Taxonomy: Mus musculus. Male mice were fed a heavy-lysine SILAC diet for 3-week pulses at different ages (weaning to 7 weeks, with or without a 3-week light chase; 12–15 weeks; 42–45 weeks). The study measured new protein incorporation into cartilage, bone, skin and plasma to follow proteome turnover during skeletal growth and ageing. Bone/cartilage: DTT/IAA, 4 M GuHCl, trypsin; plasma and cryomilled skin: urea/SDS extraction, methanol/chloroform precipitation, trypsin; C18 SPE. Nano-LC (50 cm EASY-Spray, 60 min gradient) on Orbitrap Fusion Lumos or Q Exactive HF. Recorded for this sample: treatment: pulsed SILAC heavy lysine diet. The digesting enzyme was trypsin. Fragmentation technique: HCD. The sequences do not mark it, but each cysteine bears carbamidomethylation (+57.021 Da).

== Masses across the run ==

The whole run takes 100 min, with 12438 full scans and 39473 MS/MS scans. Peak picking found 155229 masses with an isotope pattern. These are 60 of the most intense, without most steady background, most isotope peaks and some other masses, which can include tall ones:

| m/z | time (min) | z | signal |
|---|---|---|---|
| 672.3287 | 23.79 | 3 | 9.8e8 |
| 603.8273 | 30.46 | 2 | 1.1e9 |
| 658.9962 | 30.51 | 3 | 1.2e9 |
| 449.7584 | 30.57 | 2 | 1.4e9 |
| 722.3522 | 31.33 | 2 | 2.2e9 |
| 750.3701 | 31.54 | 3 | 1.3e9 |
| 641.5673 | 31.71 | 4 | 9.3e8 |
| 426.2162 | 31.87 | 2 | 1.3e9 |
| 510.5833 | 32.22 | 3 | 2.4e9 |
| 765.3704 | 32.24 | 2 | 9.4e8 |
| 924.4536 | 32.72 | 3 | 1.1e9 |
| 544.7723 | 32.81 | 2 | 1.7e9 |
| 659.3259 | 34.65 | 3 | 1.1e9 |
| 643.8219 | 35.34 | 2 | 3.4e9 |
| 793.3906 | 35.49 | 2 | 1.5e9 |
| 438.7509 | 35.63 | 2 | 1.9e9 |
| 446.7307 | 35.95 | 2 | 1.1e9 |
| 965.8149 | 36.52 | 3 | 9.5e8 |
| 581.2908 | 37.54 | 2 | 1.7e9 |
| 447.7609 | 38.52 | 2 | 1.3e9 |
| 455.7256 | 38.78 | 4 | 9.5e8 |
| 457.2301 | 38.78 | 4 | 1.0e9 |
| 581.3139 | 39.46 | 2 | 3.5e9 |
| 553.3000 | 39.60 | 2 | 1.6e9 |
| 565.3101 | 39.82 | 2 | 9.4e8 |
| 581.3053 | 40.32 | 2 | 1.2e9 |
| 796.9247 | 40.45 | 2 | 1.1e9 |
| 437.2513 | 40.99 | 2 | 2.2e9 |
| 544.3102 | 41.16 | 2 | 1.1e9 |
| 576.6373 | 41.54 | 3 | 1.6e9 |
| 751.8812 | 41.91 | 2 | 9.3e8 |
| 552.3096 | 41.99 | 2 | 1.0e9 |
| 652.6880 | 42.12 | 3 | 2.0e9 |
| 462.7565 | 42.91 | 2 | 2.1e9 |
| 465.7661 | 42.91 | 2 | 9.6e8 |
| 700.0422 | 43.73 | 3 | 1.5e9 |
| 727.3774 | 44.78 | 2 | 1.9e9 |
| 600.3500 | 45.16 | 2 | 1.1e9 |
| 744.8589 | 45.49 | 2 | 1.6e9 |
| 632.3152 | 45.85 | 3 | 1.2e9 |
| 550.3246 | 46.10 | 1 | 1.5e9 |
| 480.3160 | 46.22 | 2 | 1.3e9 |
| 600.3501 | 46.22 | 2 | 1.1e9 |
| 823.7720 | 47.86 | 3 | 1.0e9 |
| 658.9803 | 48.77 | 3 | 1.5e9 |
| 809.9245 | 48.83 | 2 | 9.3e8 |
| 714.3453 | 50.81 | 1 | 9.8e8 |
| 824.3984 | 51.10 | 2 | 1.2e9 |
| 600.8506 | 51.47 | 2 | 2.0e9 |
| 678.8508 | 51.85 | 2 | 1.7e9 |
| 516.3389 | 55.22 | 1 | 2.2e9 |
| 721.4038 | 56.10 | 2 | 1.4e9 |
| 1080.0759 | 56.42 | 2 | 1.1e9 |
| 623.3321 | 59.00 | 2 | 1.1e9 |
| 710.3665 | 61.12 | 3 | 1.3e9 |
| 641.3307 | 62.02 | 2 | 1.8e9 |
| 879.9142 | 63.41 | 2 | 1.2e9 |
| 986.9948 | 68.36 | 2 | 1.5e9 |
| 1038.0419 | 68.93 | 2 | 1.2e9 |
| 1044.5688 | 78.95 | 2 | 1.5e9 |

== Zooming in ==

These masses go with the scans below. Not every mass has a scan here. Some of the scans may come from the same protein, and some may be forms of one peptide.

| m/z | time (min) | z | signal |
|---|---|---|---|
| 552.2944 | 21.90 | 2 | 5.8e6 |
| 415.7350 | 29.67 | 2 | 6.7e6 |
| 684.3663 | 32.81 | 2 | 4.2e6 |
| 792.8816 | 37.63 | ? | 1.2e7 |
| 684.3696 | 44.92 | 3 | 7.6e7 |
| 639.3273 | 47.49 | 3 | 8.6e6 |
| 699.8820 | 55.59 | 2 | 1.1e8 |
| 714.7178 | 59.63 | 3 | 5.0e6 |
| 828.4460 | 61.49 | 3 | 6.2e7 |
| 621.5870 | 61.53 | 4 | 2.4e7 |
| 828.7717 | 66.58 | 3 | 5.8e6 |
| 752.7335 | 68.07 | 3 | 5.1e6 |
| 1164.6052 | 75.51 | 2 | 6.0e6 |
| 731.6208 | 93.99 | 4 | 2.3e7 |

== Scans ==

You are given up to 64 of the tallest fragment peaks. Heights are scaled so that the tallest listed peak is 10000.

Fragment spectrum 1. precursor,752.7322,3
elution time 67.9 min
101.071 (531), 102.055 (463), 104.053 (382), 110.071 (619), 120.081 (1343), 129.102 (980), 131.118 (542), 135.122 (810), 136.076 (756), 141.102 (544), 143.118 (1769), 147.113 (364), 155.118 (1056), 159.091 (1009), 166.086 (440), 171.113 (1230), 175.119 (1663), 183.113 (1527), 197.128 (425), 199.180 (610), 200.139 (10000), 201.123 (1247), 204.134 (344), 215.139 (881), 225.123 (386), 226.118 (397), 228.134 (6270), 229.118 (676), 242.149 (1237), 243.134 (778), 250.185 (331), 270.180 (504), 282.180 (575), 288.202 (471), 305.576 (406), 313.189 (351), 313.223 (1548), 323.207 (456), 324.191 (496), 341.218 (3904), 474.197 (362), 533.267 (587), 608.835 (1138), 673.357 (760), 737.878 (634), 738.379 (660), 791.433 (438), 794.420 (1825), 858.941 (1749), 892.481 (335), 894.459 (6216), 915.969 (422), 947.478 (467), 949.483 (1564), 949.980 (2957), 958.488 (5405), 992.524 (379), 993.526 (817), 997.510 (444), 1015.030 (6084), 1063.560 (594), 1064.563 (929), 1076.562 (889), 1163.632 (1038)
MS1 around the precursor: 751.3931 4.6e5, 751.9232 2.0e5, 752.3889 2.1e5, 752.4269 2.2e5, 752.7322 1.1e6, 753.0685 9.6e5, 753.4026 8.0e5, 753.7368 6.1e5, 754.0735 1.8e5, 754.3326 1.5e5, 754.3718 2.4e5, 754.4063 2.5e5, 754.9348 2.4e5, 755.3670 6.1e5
Ranking: {"NLLQAEIEELRATLEQTER": "very strong"}
From: Myosin-1 (Myh1, Q5SX40) (or a close relative)
Identified fragments: Q immonium at 101.071 | E immonium at 102.055 | y1 at 175.119 | int(TL-H2O) at 197.128 | a2 at 200.139 | int(TL) at 215.139 | int(EI-H2O) at 225.123 | b2 at 228.134 | int(LQ) at 242.149 | int(EI) at 243.134 | int(LQA) at 313.189 | a3 at 313.223 | b3-H2O at 323.207 | b3-NH3 at 324.191 | b3 at 341.218 | y4 at 533.267 | y10^2 at 608.835 | y11^2 at 673.357 | y12^2 at 737.878 | y12^2 13C at 738.379 | y13^2 at 794.420 | y14^2 at 858.941 | y15^2 at 894.459 | y8 at 947.478 | y16-H2O^2 at 949.483 | y16-NH3^2 at 949.980 | y16^2 at 958.488 | y17^2 at 1015.030

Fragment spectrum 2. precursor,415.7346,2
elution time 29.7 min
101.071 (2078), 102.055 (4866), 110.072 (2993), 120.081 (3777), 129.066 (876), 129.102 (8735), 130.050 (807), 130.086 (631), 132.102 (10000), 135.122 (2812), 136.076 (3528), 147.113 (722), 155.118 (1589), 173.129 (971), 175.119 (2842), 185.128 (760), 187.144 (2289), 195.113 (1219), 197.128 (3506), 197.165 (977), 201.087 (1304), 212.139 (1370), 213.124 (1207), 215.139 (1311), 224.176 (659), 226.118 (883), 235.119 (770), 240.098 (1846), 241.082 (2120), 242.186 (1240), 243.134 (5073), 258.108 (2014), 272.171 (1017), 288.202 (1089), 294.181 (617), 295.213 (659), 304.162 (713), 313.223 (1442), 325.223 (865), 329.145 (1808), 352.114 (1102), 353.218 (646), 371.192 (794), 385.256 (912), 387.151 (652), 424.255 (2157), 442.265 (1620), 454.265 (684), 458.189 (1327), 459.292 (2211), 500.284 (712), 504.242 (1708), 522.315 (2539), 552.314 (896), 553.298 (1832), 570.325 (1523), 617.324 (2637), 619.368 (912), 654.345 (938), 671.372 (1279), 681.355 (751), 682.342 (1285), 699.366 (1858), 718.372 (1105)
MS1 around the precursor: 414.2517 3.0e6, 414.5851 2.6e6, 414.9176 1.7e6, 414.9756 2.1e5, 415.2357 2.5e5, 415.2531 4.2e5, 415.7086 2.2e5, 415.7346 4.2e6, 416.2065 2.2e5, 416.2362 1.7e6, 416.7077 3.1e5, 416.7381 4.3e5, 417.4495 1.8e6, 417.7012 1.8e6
Ranking: {"KIAEQEL": "weak", "KLAEQEL": "weak"}
From: Myosin-1 (Myh1, Q5SX40) (or a close relative)
Identified fragments for the leading candidate: Q immonium at 101.071 | E immonium at 102.055 | y1 at 132.102 | b4-NH3^2 at 213.124 | b2-H2O at 224.176 | b2 at 242.186 | y2-H2O at 243.134 | b3-H2O at 295.213 | b3 at 313.223 | int(AEQ) at 329.145 | y3-H2O at 371.192 | int(EQE) at 387.151 | b4-H2O at 424.255 | b4 at 442.265 | int(AEQE) at 458.189 | b5-H2O at 552.314 | b5-NH3 at 553.298 | b5 at 570.325 | a6 at 671.372 | b6-H2O at 681.355 | b6-NH3 at 682.342 | b6 at 699.366

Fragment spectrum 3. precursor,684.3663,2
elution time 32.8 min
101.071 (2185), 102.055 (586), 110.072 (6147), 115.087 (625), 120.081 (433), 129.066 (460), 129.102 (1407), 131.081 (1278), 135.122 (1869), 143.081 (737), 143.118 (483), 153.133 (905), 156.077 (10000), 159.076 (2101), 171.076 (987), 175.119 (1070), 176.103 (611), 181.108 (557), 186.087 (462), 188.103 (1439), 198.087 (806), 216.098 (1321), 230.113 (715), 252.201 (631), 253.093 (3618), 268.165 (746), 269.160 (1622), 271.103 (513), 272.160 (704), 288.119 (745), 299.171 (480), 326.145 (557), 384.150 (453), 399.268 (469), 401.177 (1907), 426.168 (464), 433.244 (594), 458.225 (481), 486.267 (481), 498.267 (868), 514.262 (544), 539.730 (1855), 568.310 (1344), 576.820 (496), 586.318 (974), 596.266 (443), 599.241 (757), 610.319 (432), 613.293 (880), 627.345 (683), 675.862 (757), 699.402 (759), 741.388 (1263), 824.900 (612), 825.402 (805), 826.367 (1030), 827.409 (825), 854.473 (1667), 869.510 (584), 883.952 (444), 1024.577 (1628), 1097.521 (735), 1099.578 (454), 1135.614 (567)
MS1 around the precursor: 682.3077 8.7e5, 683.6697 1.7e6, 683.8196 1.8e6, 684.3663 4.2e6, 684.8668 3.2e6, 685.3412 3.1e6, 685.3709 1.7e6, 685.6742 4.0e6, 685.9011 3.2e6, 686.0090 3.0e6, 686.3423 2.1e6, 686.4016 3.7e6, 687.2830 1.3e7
Ranking: {"NTQGILKDTQLH": "very strong"}
From: Myosin-1 (Myh1, Q5SX40) (or a close relative)
Identified fragments: Q immonium at 101.071 | H immonium at 110.072 | y1 at 156.077 | int(QG) at 186.087 | a2 at 188.103 | b2-H2O at 198.087 | b2 at 216.098 | int(TQ) at 230.113 | y2 at 269.160 | int(QGI) at 299.171 | b3-H2O at 326.145 | b4-NH3 at 384.150 | b4 at 401.177 | int(DTQL) at 458.225 | a5 at 486.267 | y4 at 498.267 | b5 at 514.262 | y10-NH3^2 at 568.310 | y10^2 at 576.820 | y5-NH3 at 596.266 | b6-NH3 at 610.319 | y5 at 613.293 | b6 at 627.345 | y6 at 741.388 | y7 at 854.473 | y9 at 1024.577 | b10 at 1099.578 | y10-NH3 at 1135.614

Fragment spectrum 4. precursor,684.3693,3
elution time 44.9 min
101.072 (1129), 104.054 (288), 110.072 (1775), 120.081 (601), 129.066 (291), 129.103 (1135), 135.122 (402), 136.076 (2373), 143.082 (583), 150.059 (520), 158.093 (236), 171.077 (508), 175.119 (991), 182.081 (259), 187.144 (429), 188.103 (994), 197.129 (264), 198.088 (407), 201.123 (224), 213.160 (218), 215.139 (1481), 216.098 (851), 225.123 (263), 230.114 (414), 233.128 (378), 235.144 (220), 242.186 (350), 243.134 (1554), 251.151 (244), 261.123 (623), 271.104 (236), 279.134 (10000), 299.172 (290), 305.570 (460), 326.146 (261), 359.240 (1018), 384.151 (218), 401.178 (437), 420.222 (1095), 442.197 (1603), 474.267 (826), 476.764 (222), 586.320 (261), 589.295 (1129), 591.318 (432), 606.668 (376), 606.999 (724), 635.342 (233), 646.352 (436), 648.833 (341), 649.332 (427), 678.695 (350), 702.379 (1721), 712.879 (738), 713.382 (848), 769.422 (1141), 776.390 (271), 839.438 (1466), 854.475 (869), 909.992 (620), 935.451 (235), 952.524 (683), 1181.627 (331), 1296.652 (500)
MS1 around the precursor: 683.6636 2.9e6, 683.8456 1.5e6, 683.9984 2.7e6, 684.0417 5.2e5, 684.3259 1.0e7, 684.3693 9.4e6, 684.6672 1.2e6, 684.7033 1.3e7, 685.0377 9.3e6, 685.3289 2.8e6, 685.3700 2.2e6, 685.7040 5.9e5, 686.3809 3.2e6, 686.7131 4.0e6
Against scan 3, the neutral mass is about 683.37 Da heavier. The peaks in common include scan 3's b2 and b4. Shifted by that mass: scan 3's y1 to 839.438 (y7 here), y2 to 952.524 (y8 here), y4 to 1181.627 (y10 here), y5 to 1296.652 (y11 here).
Ranking: {"NTQGILKDTQLHLDDALR": "very strong"}
From: Myosin-1 (Myh1, Q5SX40) (or a close relative)
Identified fragments: Q immonium at 101.072 | H immonium at 110.072 | y1-NH3 at 158.093 | y1 at 175.119 | a2 at 188.103 | b2-H2O at 198.088 | b2 at 216.098 | int(QGI) at 299.172 | b3-H2O at 326.146 | y3 at 359.240 | b4-NH3 at 384.151 | b4 at 401.178 | y7^2 at 420.222 | y4 at 474.267 | y8^2 at 476.764 | y5 at 589.295 | y10^2 at 591.318 | y17^3 at 646.352 | y11^2 at 648.833 | y11^2 13C at 649.332 | precursor-NH3^3 at 678.695 | y6 at 702.379 | y12^2 at 712.879 | y12^2 13C at 713.382 | y13^2 at 769.422 | y7 at 839.438 | y15^2 at 854.475 | y16-NH3^2 at 909.992 | y8 at 952.524 | y10 at 1181.627 | y11 at 1296.652

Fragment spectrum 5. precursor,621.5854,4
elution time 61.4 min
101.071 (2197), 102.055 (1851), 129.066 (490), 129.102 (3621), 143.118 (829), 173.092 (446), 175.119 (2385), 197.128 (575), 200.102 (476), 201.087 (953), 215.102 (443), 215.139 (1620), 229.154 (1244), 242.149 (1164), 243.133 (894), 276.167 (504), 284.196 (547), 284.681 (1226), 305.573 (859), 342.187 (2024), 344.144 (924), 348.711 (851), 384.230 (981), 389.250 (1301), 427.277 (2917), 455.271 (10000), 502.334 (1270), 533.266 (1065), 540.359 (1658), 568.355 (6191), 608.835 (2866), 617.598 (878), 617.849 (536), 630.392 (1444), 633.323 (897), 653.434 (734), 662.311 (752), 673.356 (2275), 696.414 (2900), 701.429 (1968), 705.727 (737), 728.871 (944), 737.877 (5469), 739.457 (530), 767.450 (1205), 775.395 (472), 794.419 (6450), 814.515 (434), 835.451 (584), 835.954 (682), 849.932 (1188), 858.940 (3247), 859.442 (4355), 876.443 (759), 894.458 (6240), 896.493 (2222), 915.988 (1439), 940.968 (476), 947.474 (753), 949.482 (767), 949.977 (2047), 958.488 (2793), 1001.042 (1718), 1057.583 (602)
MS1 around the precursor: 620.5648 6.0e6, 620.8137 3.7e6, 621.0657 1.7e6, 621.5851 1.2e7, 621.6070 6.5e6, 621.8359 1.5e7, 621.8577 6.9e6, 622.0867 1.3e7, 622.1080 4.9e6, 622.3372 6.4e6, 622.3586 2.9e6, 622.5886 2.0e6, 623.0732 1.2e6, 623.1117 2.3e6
Compared with scan 1, this peptide measures about 227.14 Da heavier. Shared peaks include that scan's y8, y10^2, y11^2, y12^2, y13^2, y14^2, y15^2 and y16^2. Moved by the same mass: that scan's b2 to 455.271 (b4 here), b3 to 568.355 (b5 here).
Ranking: {"RANLLQAEIEELRATLEQTER": "very strong"}
From: Myosin-1 (Myh1, Q5SX40) (or a close relative)
Identified fragments: Q immonium at 101.071 | E immonium at 102.055 | int(AT) at 173.092 | y1 at 175.119 | int(TL-H2O) at 197.128 | int(QA) at 200.102 | int(AE) at 201.087 | int(TL) at 215.139 | int(LQ) at 242.149 | int(EI) at 243.133 | b5-NH3^2 at 276.167 | b5^2 at 284.681 | b3 at 342.187 | b6^2 at 348.711 | b7^2 at 384.230 | a4 at 427.277 | b4 at 455.271 | y4 at 533.266 | a5 at 540.359 | b5 at 568.355 | y10^2 at 608.835 | y5 at 662.311 | y11^2 at 673.356 | b6 at 696.414 | y12-H2O^2 at 728.871 | y12^2 at 737.877 | a7 at 739.457 | b7 at 767.450 | y6 at 775.395 | y13^2 at 794.419 | y14-H2O^2 at 849.932 | y14^2 at 858.940 | y14^2 13C at 859.442 | y7 at 876.443 | y15^2 at 894.458 | b8 at 896.493 | y8 at 947.474 | y16-H2O^2 at 949.482 | y16-NH3^2 at 949.977 | y16^2 at 958.488

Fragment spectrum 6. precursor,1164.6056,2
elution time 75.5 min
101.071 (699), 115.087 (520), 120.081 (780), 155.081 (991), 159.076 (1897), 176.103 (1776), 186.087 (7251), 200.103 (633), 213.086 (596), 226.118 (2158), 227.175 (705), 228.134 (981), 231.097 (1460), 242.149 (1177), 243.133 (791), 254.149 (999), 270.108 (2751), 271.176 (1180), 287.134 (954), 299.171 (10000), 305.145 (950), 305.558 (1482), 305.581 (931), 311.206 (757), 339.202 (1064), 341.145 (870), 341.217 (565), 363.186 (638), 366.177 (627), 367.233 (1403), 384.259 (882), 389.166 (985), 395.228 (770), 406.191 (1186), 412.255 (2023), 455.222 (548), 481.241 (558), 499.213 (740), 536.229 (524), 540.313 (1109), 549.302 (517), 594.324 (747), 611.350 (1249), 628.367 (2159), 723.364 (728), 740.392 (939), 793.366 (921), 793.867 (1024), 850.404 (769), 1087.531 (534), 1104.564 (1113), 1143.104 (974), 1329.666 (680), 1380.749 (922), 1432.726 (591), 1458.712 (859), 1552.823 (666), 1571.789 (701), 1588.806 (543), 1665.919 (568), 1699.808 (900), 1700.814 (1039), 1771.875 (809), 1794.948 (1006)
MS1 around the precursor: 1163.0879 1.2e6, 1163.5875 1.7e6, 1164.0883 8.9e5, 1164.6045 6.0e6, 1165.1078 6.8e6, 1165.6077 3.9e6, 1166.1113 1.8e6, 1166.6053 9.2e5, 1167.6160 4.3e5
Ranking: {"ANLLQAEIEELRATLEQTER[+0.9840]": "strong"}
From: Myosin-1 (Myh1, Q5SX40) (or a close relative)
Identified fragments: Q immonium at 101.071 | y1-NH3 at 159.076 | y1 at 176.103 | b2 at 186.087 | int(QA) at 200.103 | int(TE-H2O) at 213.086 | int(LL) at 227.175 | int(NL) at 228.134 | int(TE) at 231.097 | int(LQ) at 242.149 | int(EI) at 243.133 | a3 at 271.176 | y2-H2O at 287.134 | b3 at 299.171 | y2 at 305.145 | int(NLL) at 341.217 | a4 at 384.259 | y3-NH3 at 389.166 | b4-NH3 at 395.228 | y3 at 406.191 | b4 at 412.255 | b5 at 540.313 | b6-NH3 at 594.324 | b6 at 611.350 | b7-NH3 at 723.364 | b7 at 740.392 | y9-NH3 at 1087.531 | y9 at 1104.564 | y11-NH3 at 1329.666 | b12 at 1380.749 | y12-NH3 at 1458.712 | b14 at 1552.823 | y13-NH3 at 1571.789 | y13 at 1588.806 | b15 at 1665.919 | y15-NH3 at 1771.875 | b16 at 1794.948

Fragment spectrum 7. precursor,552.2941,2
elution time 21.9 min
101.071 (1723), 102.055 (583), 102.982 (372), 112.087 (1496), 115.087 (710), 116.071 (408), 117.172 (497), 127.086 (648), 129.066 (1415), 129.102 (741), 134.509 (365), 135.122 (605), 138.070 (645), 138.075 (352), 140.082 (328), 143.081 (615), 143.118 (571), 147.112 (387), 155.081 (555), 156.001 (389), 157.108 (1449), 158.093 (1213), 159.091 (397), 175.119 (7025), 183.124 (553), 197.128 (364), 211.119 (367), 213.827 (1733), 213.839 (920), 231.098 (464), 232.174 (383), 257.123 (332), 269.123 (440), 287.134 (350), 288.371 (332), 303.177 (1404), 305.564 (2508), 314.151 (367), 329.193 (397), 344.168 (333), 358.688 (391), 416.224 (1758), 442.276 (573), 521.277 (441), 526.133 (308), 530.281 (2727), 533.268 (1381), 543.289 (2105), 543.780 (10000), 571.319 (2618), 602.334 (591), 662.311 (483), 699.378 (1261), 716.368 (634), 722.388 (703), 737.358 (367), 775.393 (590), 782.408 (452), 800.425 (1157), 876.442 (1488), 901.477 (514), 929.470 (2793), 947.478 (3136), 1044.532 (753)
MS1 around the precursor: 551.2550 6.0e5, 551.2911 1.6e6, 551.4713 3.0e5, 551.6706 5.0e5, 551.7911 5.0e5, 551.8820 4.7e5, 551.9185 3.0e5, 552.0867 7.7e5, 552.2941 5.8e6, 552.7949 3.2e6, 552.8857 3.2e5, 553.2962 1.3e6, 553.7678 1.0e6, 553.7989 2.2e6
Compared with scan 1, the neutral mass is about 1152.60 Da lighter. Shared peaks include scan 1's y1, y4 and y8.
Ranking: {"RATLEQTER": "very strong"}
From: Myosin-1 (Myh1, Q5SX40) (or a close relative)
Identified fragments: Q immonium at 101.071 | E immonium at 102.055 | R-NH3 immonium at 112.087 | y1-H2O at 157.108 | y1-NH3 at 158.093 | y1 at 175.119 | b2-NH3 at 211.119 | int(TE) at 231.098 | y2-NH3 at 287.134 | b3 at 329.193 | b4 at 442.276 | y4 at 533.268 | precursor-H2O^2 at 543.289 | precursor-NH3^2 at 543.780 | b5 at 571.319 | y5 at 662.311 | b6 at 699.378 | y6 at 775.393 | b7-H2O at 782.408 | b7 at 800.425 | y7 at 876.442 | a8 at 901.477 | b8 at 929.470 | y8 at 947.478

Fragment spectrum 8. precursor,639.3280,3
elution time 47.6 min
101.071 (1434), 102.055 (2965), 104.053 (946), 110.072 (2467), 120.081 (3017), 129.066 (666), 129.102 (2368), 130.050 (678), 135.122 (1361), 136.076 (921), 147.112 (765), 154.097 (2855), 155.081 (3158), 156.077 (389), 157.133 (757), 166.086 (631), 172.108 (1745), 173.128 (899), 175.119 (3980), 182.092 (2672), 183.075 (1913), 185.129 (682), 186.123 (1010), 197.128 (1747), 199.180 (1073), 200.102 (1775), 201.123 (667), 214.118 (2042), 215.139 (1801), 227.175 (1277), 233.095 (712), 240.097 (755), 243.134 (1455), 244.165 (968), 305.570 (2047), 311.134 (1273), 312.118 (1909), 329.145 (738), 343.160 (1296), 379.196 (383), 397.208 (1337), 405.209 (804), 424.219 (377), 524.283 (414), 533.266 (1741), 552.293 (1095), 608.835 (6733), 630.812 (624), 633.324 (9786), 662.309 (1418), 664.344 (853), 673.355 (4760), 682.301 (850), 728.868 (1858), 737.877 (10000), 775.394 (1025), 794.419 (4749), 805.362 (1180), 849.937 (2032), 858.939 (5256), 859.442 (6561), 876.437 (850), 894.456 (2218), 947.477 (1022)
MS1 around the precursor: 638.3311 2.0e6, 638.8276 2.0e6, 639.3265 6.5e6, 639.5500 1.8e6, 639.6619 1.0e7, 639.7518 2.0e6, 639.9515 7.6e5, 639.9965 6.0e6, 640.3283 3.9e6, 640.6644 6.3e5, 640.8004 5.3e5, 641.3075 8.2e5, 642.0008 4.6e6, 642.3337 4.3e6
Compared with scan 1, the neutral mass is about 340.21 Da lighter. The peaks in common include that scan's y4, y8, y10^2, y11^2, y12^2, y13^2, y14^2 and y15^2.
Ranking: {"QAEIEELRATLEQTER": "very strong"}
From: Myosin-1 (Myh1, Q5SX40) (or a close relative)
Identified fragments: a1 at 101.071 | E immonium at 102.055 | a2 at 172.108 | y1 at 175.119 | b2-H2O at 182.092 | b2-NH3 at 183.075 | int(TL-H2O) at 197.128 | b2 at 200.102 | int(TL) at 215.139 | int(EI) at 243.134 | b3-H2O at 311.134 | b3-NH3 at 312.118 | b3 at 329.145 | y6-H2O^2 at 379.196 | y3 at 405.209 | b4-H2O at 424.219 | y4 at 533.266 | y9^2 at 552.293 | y10^2 at 608.835 | precursor-H2O^3 at 633.324 | y5 at 662.309 | y11-H2O^2 at 664.344 | y11^2 at 673.355 | b6-H2O at 682.301 | y12-H2O^2 at 728.868 | y12^2 at 737.877 | y6 at 775.394 | y13^2 at 794.419 | y14-H2O^2 at 849.937 | y14^2 at 858.939 | y14^2 13C at 859.442 | y7 at 876.437 | y15^2 at 894.456 | y8 at 947.477

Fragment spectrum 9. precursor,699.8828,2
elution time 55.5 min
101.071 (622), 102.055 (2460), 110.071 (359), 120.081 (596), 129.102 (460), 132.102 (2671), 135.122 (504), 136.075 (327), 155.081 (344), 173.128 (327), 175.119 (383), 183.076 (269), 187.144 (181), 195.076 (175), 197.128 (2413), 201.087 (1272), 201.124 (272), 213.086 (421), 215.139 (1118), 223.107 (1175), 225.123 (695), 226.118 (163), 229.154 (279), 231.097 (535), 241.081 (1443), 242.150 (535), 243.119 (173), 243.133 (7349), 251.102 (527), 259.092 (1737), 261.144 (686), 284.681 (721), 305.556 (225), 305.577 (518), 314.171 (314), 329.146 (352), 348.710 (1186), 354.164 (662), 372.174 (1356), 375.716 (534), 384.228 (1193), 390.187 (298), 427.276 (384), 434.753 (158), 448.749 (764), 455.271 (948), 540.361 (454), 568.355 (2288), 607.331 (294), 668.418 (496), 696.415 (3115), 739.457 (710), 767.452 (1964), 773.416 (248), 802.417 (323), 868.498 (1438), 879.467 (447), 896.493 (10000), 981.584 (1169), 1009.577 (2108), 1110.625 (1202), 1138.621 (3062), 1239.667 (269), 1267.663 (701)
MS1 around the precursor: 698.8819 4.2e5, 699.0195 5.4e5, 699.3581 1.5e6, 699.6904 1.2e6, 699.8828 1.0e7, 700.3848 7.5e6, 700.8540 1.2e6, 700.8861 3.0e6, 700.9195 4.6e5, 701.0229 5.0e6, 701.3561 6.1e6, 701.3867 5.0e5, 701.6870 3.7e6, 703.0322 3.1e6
Against scan 5, the neutral mass is about 1084.56 Da lighter. Recurring here: that scan's b4, b5, b6, b6^2, b7, b7^2 and b8.
Ranking: {"RANLLQAEIEEL": "very strong"}
From: Myosin-1 (Myh1, Q5SX40) (or a close relative)
Identified fragments: Q immonium at 101.071 | E immonium at 102.055 | y1 at 132.102 | int(AE-H2O) at 183.076 | int(AE) at 201.087 | int(EE-CO) at 231.097 | int(EE-H2O) at 241.081 | int(LQ) at 242.150 | y2-H2O at 243.133 | int(EE) at 259.092 | y2 at 261.144 | int(AEI) at 314.171 | int(QAE) at 329.146 | b6^2 at 348.710 | y3-H2O at 372.174 | b7-NH3^2 at 375.716 | b7^2 at 384.228 | y3 at 390.187 | a4 at 427.276 | b8^2 at 448.749 | b4 at 455.271 | a5 at 540.361 | b5 at 568.355 | a6 at 668.418 | b6 at 696.415 | a7 at 739.457 | b7 at 767.452 | a8 at 868.498 | b8-NH3 at 879.467 | b8 at 896.493 | a9 at 981.584 | b9 at 1009.577 | a10 at 1110.625 | b10 at 1138.621 | a11 at 1239.667 | b11 at 1267.663

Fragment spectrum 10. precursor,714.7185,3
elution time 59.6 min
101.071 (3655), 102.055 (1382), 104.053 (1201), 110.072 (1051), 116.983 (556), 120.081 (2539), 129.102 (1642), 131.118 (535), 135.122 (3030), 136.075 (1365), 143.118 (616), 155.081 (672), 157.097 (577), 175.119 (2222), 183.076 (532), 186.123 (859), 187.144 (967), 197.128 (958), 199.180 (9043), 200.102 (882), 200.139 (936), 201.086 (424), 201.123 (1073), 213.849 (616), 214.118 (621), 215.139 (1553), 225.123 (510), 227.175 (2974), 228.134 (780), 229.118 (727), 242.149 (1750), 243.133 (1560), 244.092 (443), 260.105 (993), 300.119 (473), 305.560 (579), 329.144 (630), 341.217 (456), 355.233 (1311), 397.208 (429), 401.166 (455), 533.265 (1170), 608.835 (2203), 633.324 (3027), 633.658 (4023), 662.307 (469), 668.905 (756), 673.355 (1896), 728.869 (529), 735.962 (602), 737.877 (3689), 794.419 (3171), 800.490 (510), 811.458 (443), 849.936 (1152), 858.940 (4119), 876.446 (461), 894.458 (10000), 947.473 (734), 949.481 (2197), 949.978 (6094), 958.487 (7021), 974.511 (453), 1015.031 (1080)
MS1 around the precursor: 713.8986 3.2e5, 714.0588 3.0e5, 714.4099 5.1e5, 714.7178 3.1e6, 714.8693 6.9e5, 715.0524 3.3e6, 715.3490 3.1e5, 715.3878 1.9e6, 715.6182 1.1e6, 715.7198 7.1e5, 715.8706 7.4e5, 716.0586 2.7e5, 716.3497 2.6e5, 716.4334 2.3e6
Against scan 1, this peptide measures about 114.04 Da lighter. Shared peaks include scan 1's y10^2, y11^2, y12^2, y13^2, y14^2, y15^2, y16^2 and y17^2. Moved by the same mass: scan 1's b3 to 227.175 (b2 here).
Ranking: {"LLQAEIEELRATLEQTER": "very strong"}
From: Myosin-1 (Myh1, Q5SX40) (or a close relative)
Identified fragments: Q immonium at 101.071 | E immonium at 102.055 | y1 at 175.119 | int(AE-H2O) at 183.076 | int(TL-CO) at 187.144 | int(TL-H2O) at 197.128 | a2 at 199.180 | int(QA) at 200.102 | int(AE) at 201.086 | int(TL) at 215.139 | int(EI-H2O) at 225.123 | b2 at 227.175 | int(LQ) at 242.149 | int(EI) at 243.133 | int(QAE) at 329.144 | b3 at 355.233 | y4 at 533.265 | y10^2 at 608.835 | y5 at 662.307 | y11^2 at 673.355 | y12-H2O^2 at 728.869 | y12^2 at 737.877 | y13^2 at 794.419 | y14-H2O^2 at 849.936 | y14^2 at 858.940 | y7 at 876.446 | y15^2 at 894.458 | y8 at 947.473 | y16-H2O^2 at 949.481 | y16-NH3^2 at 949.978 | y16^2 at 958.487 | y17^2 at 1015.031

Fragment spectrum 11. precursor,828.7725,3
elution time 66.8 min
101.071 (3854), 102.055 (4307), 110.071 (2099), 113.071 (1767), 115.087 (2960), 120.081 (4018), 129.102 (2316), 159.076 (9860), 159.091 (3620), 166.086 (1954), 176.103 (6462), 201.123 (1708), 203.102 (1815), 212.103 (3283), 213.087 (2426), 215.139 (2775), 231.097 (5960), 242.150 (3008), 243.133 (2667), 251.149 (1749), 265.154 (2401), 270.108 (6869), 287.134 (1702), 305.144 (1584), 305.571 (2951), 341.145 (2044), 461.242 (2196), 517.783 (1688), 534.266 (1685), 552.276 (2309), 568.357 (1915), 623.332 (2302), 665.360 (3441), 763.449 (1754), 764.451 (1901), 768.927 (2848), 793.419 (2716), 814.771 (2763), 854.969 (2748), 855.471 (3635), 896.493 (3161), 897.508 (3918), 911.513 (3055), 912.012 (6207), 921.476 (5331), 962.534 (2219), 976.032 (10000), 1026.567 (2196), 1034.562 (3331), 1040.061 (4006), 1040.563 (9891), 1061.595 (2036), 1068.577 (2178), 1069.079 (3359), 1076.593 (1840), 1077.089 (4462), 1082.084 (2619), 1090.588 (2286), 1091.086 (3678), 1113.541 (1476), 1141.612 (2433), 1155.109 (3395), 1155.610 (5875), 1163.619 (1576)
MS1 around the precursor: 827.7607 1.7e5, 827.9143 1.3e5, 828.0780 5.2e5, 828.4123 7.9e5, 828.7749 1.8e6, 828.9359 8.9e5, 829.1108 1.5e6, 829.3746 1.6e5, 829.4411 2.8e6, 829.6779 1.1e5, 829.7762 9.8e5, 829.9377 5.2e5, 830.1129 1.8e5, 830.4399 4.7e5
Ranking: {"RANLLQAEIEELRATLEQTER[+0.9840]": "weak"}
From: Myosin-1 (Myh1, Q5SX40) (or a close relative), if the peptide is right
Identified fragments: Q immonium at 101.071 | E immonium at 102.055 | y1-NH3 at 159.076 | y1 at 176.103 | y2-H2O at 287.134 | y2 at 305.144 | b5 at 568.357 | b13^2 at 768.927 | b15^2 at 854.969 | b15^2 13C at 855.471 | b8 at 896.493 | b16^2 at 911.513 | b16^2 13C at 912.012 | b17^2 at 976.032 | b18^2 at 1040.061 | b19^2 at 1090.588 | b19^2 13C at 1091.086 | b20^2 at 1155.109 | b20^2 13C at 1155.610

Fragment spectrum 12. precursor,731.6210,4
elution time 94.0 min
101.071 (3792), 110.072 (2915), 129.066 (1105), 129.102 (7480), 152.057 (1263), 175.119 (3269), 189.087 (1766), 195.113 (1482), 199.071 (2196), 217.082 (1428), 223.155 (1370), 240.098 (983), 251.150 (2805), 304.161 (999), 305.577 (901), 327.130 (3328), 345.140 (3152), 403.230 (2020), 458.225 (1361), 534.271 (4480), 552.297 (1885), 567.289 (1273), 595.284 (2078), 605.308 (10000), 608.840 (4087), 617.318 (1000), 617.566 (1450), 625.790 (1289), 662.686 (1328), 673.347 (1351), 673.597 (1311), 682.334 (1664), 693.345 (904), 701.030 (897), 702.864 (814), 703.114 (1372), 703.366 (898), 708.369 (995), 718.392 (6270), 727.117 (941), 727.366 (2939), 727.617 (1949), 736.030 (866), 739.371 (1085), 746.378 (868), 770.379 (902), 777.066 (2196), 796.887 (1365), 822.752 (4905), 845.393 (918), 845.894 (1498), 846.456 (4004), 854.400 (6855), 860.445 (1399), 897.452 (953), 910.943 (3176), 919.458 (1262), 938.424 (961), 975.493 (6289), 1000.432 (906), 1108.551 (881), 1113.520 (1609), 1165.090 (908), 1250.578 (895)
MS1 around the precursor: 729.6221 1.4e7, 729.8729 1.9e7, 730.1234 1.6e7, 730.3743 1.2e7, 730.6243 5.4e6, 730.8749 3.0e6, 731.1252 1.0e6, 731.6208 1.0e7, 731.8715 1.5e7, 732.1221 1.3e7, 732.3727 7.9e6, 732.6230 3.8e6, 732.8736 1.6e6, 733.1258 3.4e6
Ranking: {"DTQLHLDDALRGQEDLKEQLAMVER": "very strong"}
From: Myosin-1 (Myh1, Q5SX40) (or a close relative)
Identified fragments: Q immonium at 101.071 | H immonium at 110.072 | y1 at 175.119 | a2 at 189.087 | b2-H2O at 199.071 | b2 at 217.082 | int(LH-CO) at 223.155 | int(LH) at 251.150 | y2 at 304.161 | b3-H2O at 327.130 | b3 at 345.140 | y3 at 403.230 | b4 at 458.225 | y4 at 534.271 | y9^2 at 552.297 | a5 at 567.289 | b5 at 595.284 | y5 at 605.308 | y10^2 at 608.840 | y17^3 at 662.686 | b18^3 at 693.345 | y18^3 at 701.030 | y24^4 at 702.864 | y24^4 13C at 703.114 | y24^4 13C2 at 703.366 | b6 at 708.369 | y6 at 718.392 | precursor-H2O^4 at 727.117 | precursor-NH3^4 at 727.366 | precursor-NH3^4 13C at 727.617 | b19^3 at 736.030 | y19^3 at 739.371 | y20^3 at 777.066 | b14^2 at 796.887 | y21^3 at 822.752 | b15-H2O^2 at 845.393 | b15-NH3^2 at 845.894 | y7 at 846.456 | b15^2 at 854.400 | y22^3 at 860.445 | b16^2 at 910.943 | b8 at 938.424 | y8 at 975.493 | y19^2 at 1108.551 | y20^2 at 1165.090

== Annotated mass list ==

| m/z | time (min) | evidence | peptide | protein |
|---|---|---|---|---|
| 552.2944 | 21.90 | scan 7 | RATLEQTER | Myh1 (or a close relative) |
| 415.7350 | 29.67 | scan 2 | KIAEQEL (I or L uncertain) | Myh1 (or a close relative) |
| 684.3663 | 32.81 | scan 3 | NTQGILKDTQLH | Myh1 (or a close relative) |
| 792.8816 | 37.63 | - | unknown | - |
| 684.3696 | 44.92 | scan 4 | NTQGILKDTQLHLDDALR | Myh1 (or a close relative) |
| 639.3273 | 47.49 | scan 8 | QAEIEELRATLEQTER | Myh1 (or a close relative) |
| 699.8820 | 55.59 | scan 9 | RANLLQAEIEEL | Myh1 (or a close relative) |
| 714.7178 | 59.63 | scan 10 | LLQAEIEELRATLEQTER | Myh1 (or a close relative) |
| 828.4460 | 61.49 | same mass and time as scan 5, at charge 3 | RANLLQAEIEELRATLEQTER | Myh1 (or a close relative) |
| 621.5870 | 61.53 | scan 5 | RANLLQAEIEELRATLEQTER | Myh1 (or a close relative) |
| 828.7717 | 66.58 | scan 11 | RANLLQAEIEELRATLEQTER[+0.9840] (only a guess) | Myh1 (or a close relative), if the peptide is right |
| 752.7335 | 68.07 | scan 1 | NLLQAEIEELRATLEQTER | Myh1 (or a close relative) |
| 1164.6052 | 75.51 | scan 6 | ANLLQAEIEELRATLEQTER[+0.9840] | Myh1 (or a close relative) |
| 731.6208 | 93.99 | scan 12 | DTQLHLDDALRGQEDLKEQLAMVER | Myh1 (or a close relative) |

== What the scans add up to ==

- Scans 1, 2, 3, 4, 5, 6, 7, 8, 9, 10 and 12: 11 peptides of Myosin-1 (Myh1, Q5SX40). These scans cover residues 1652-1704 and 1707-1713 of its 1942 residues. Each could also come from a close relative. Scan 11 may belong here too.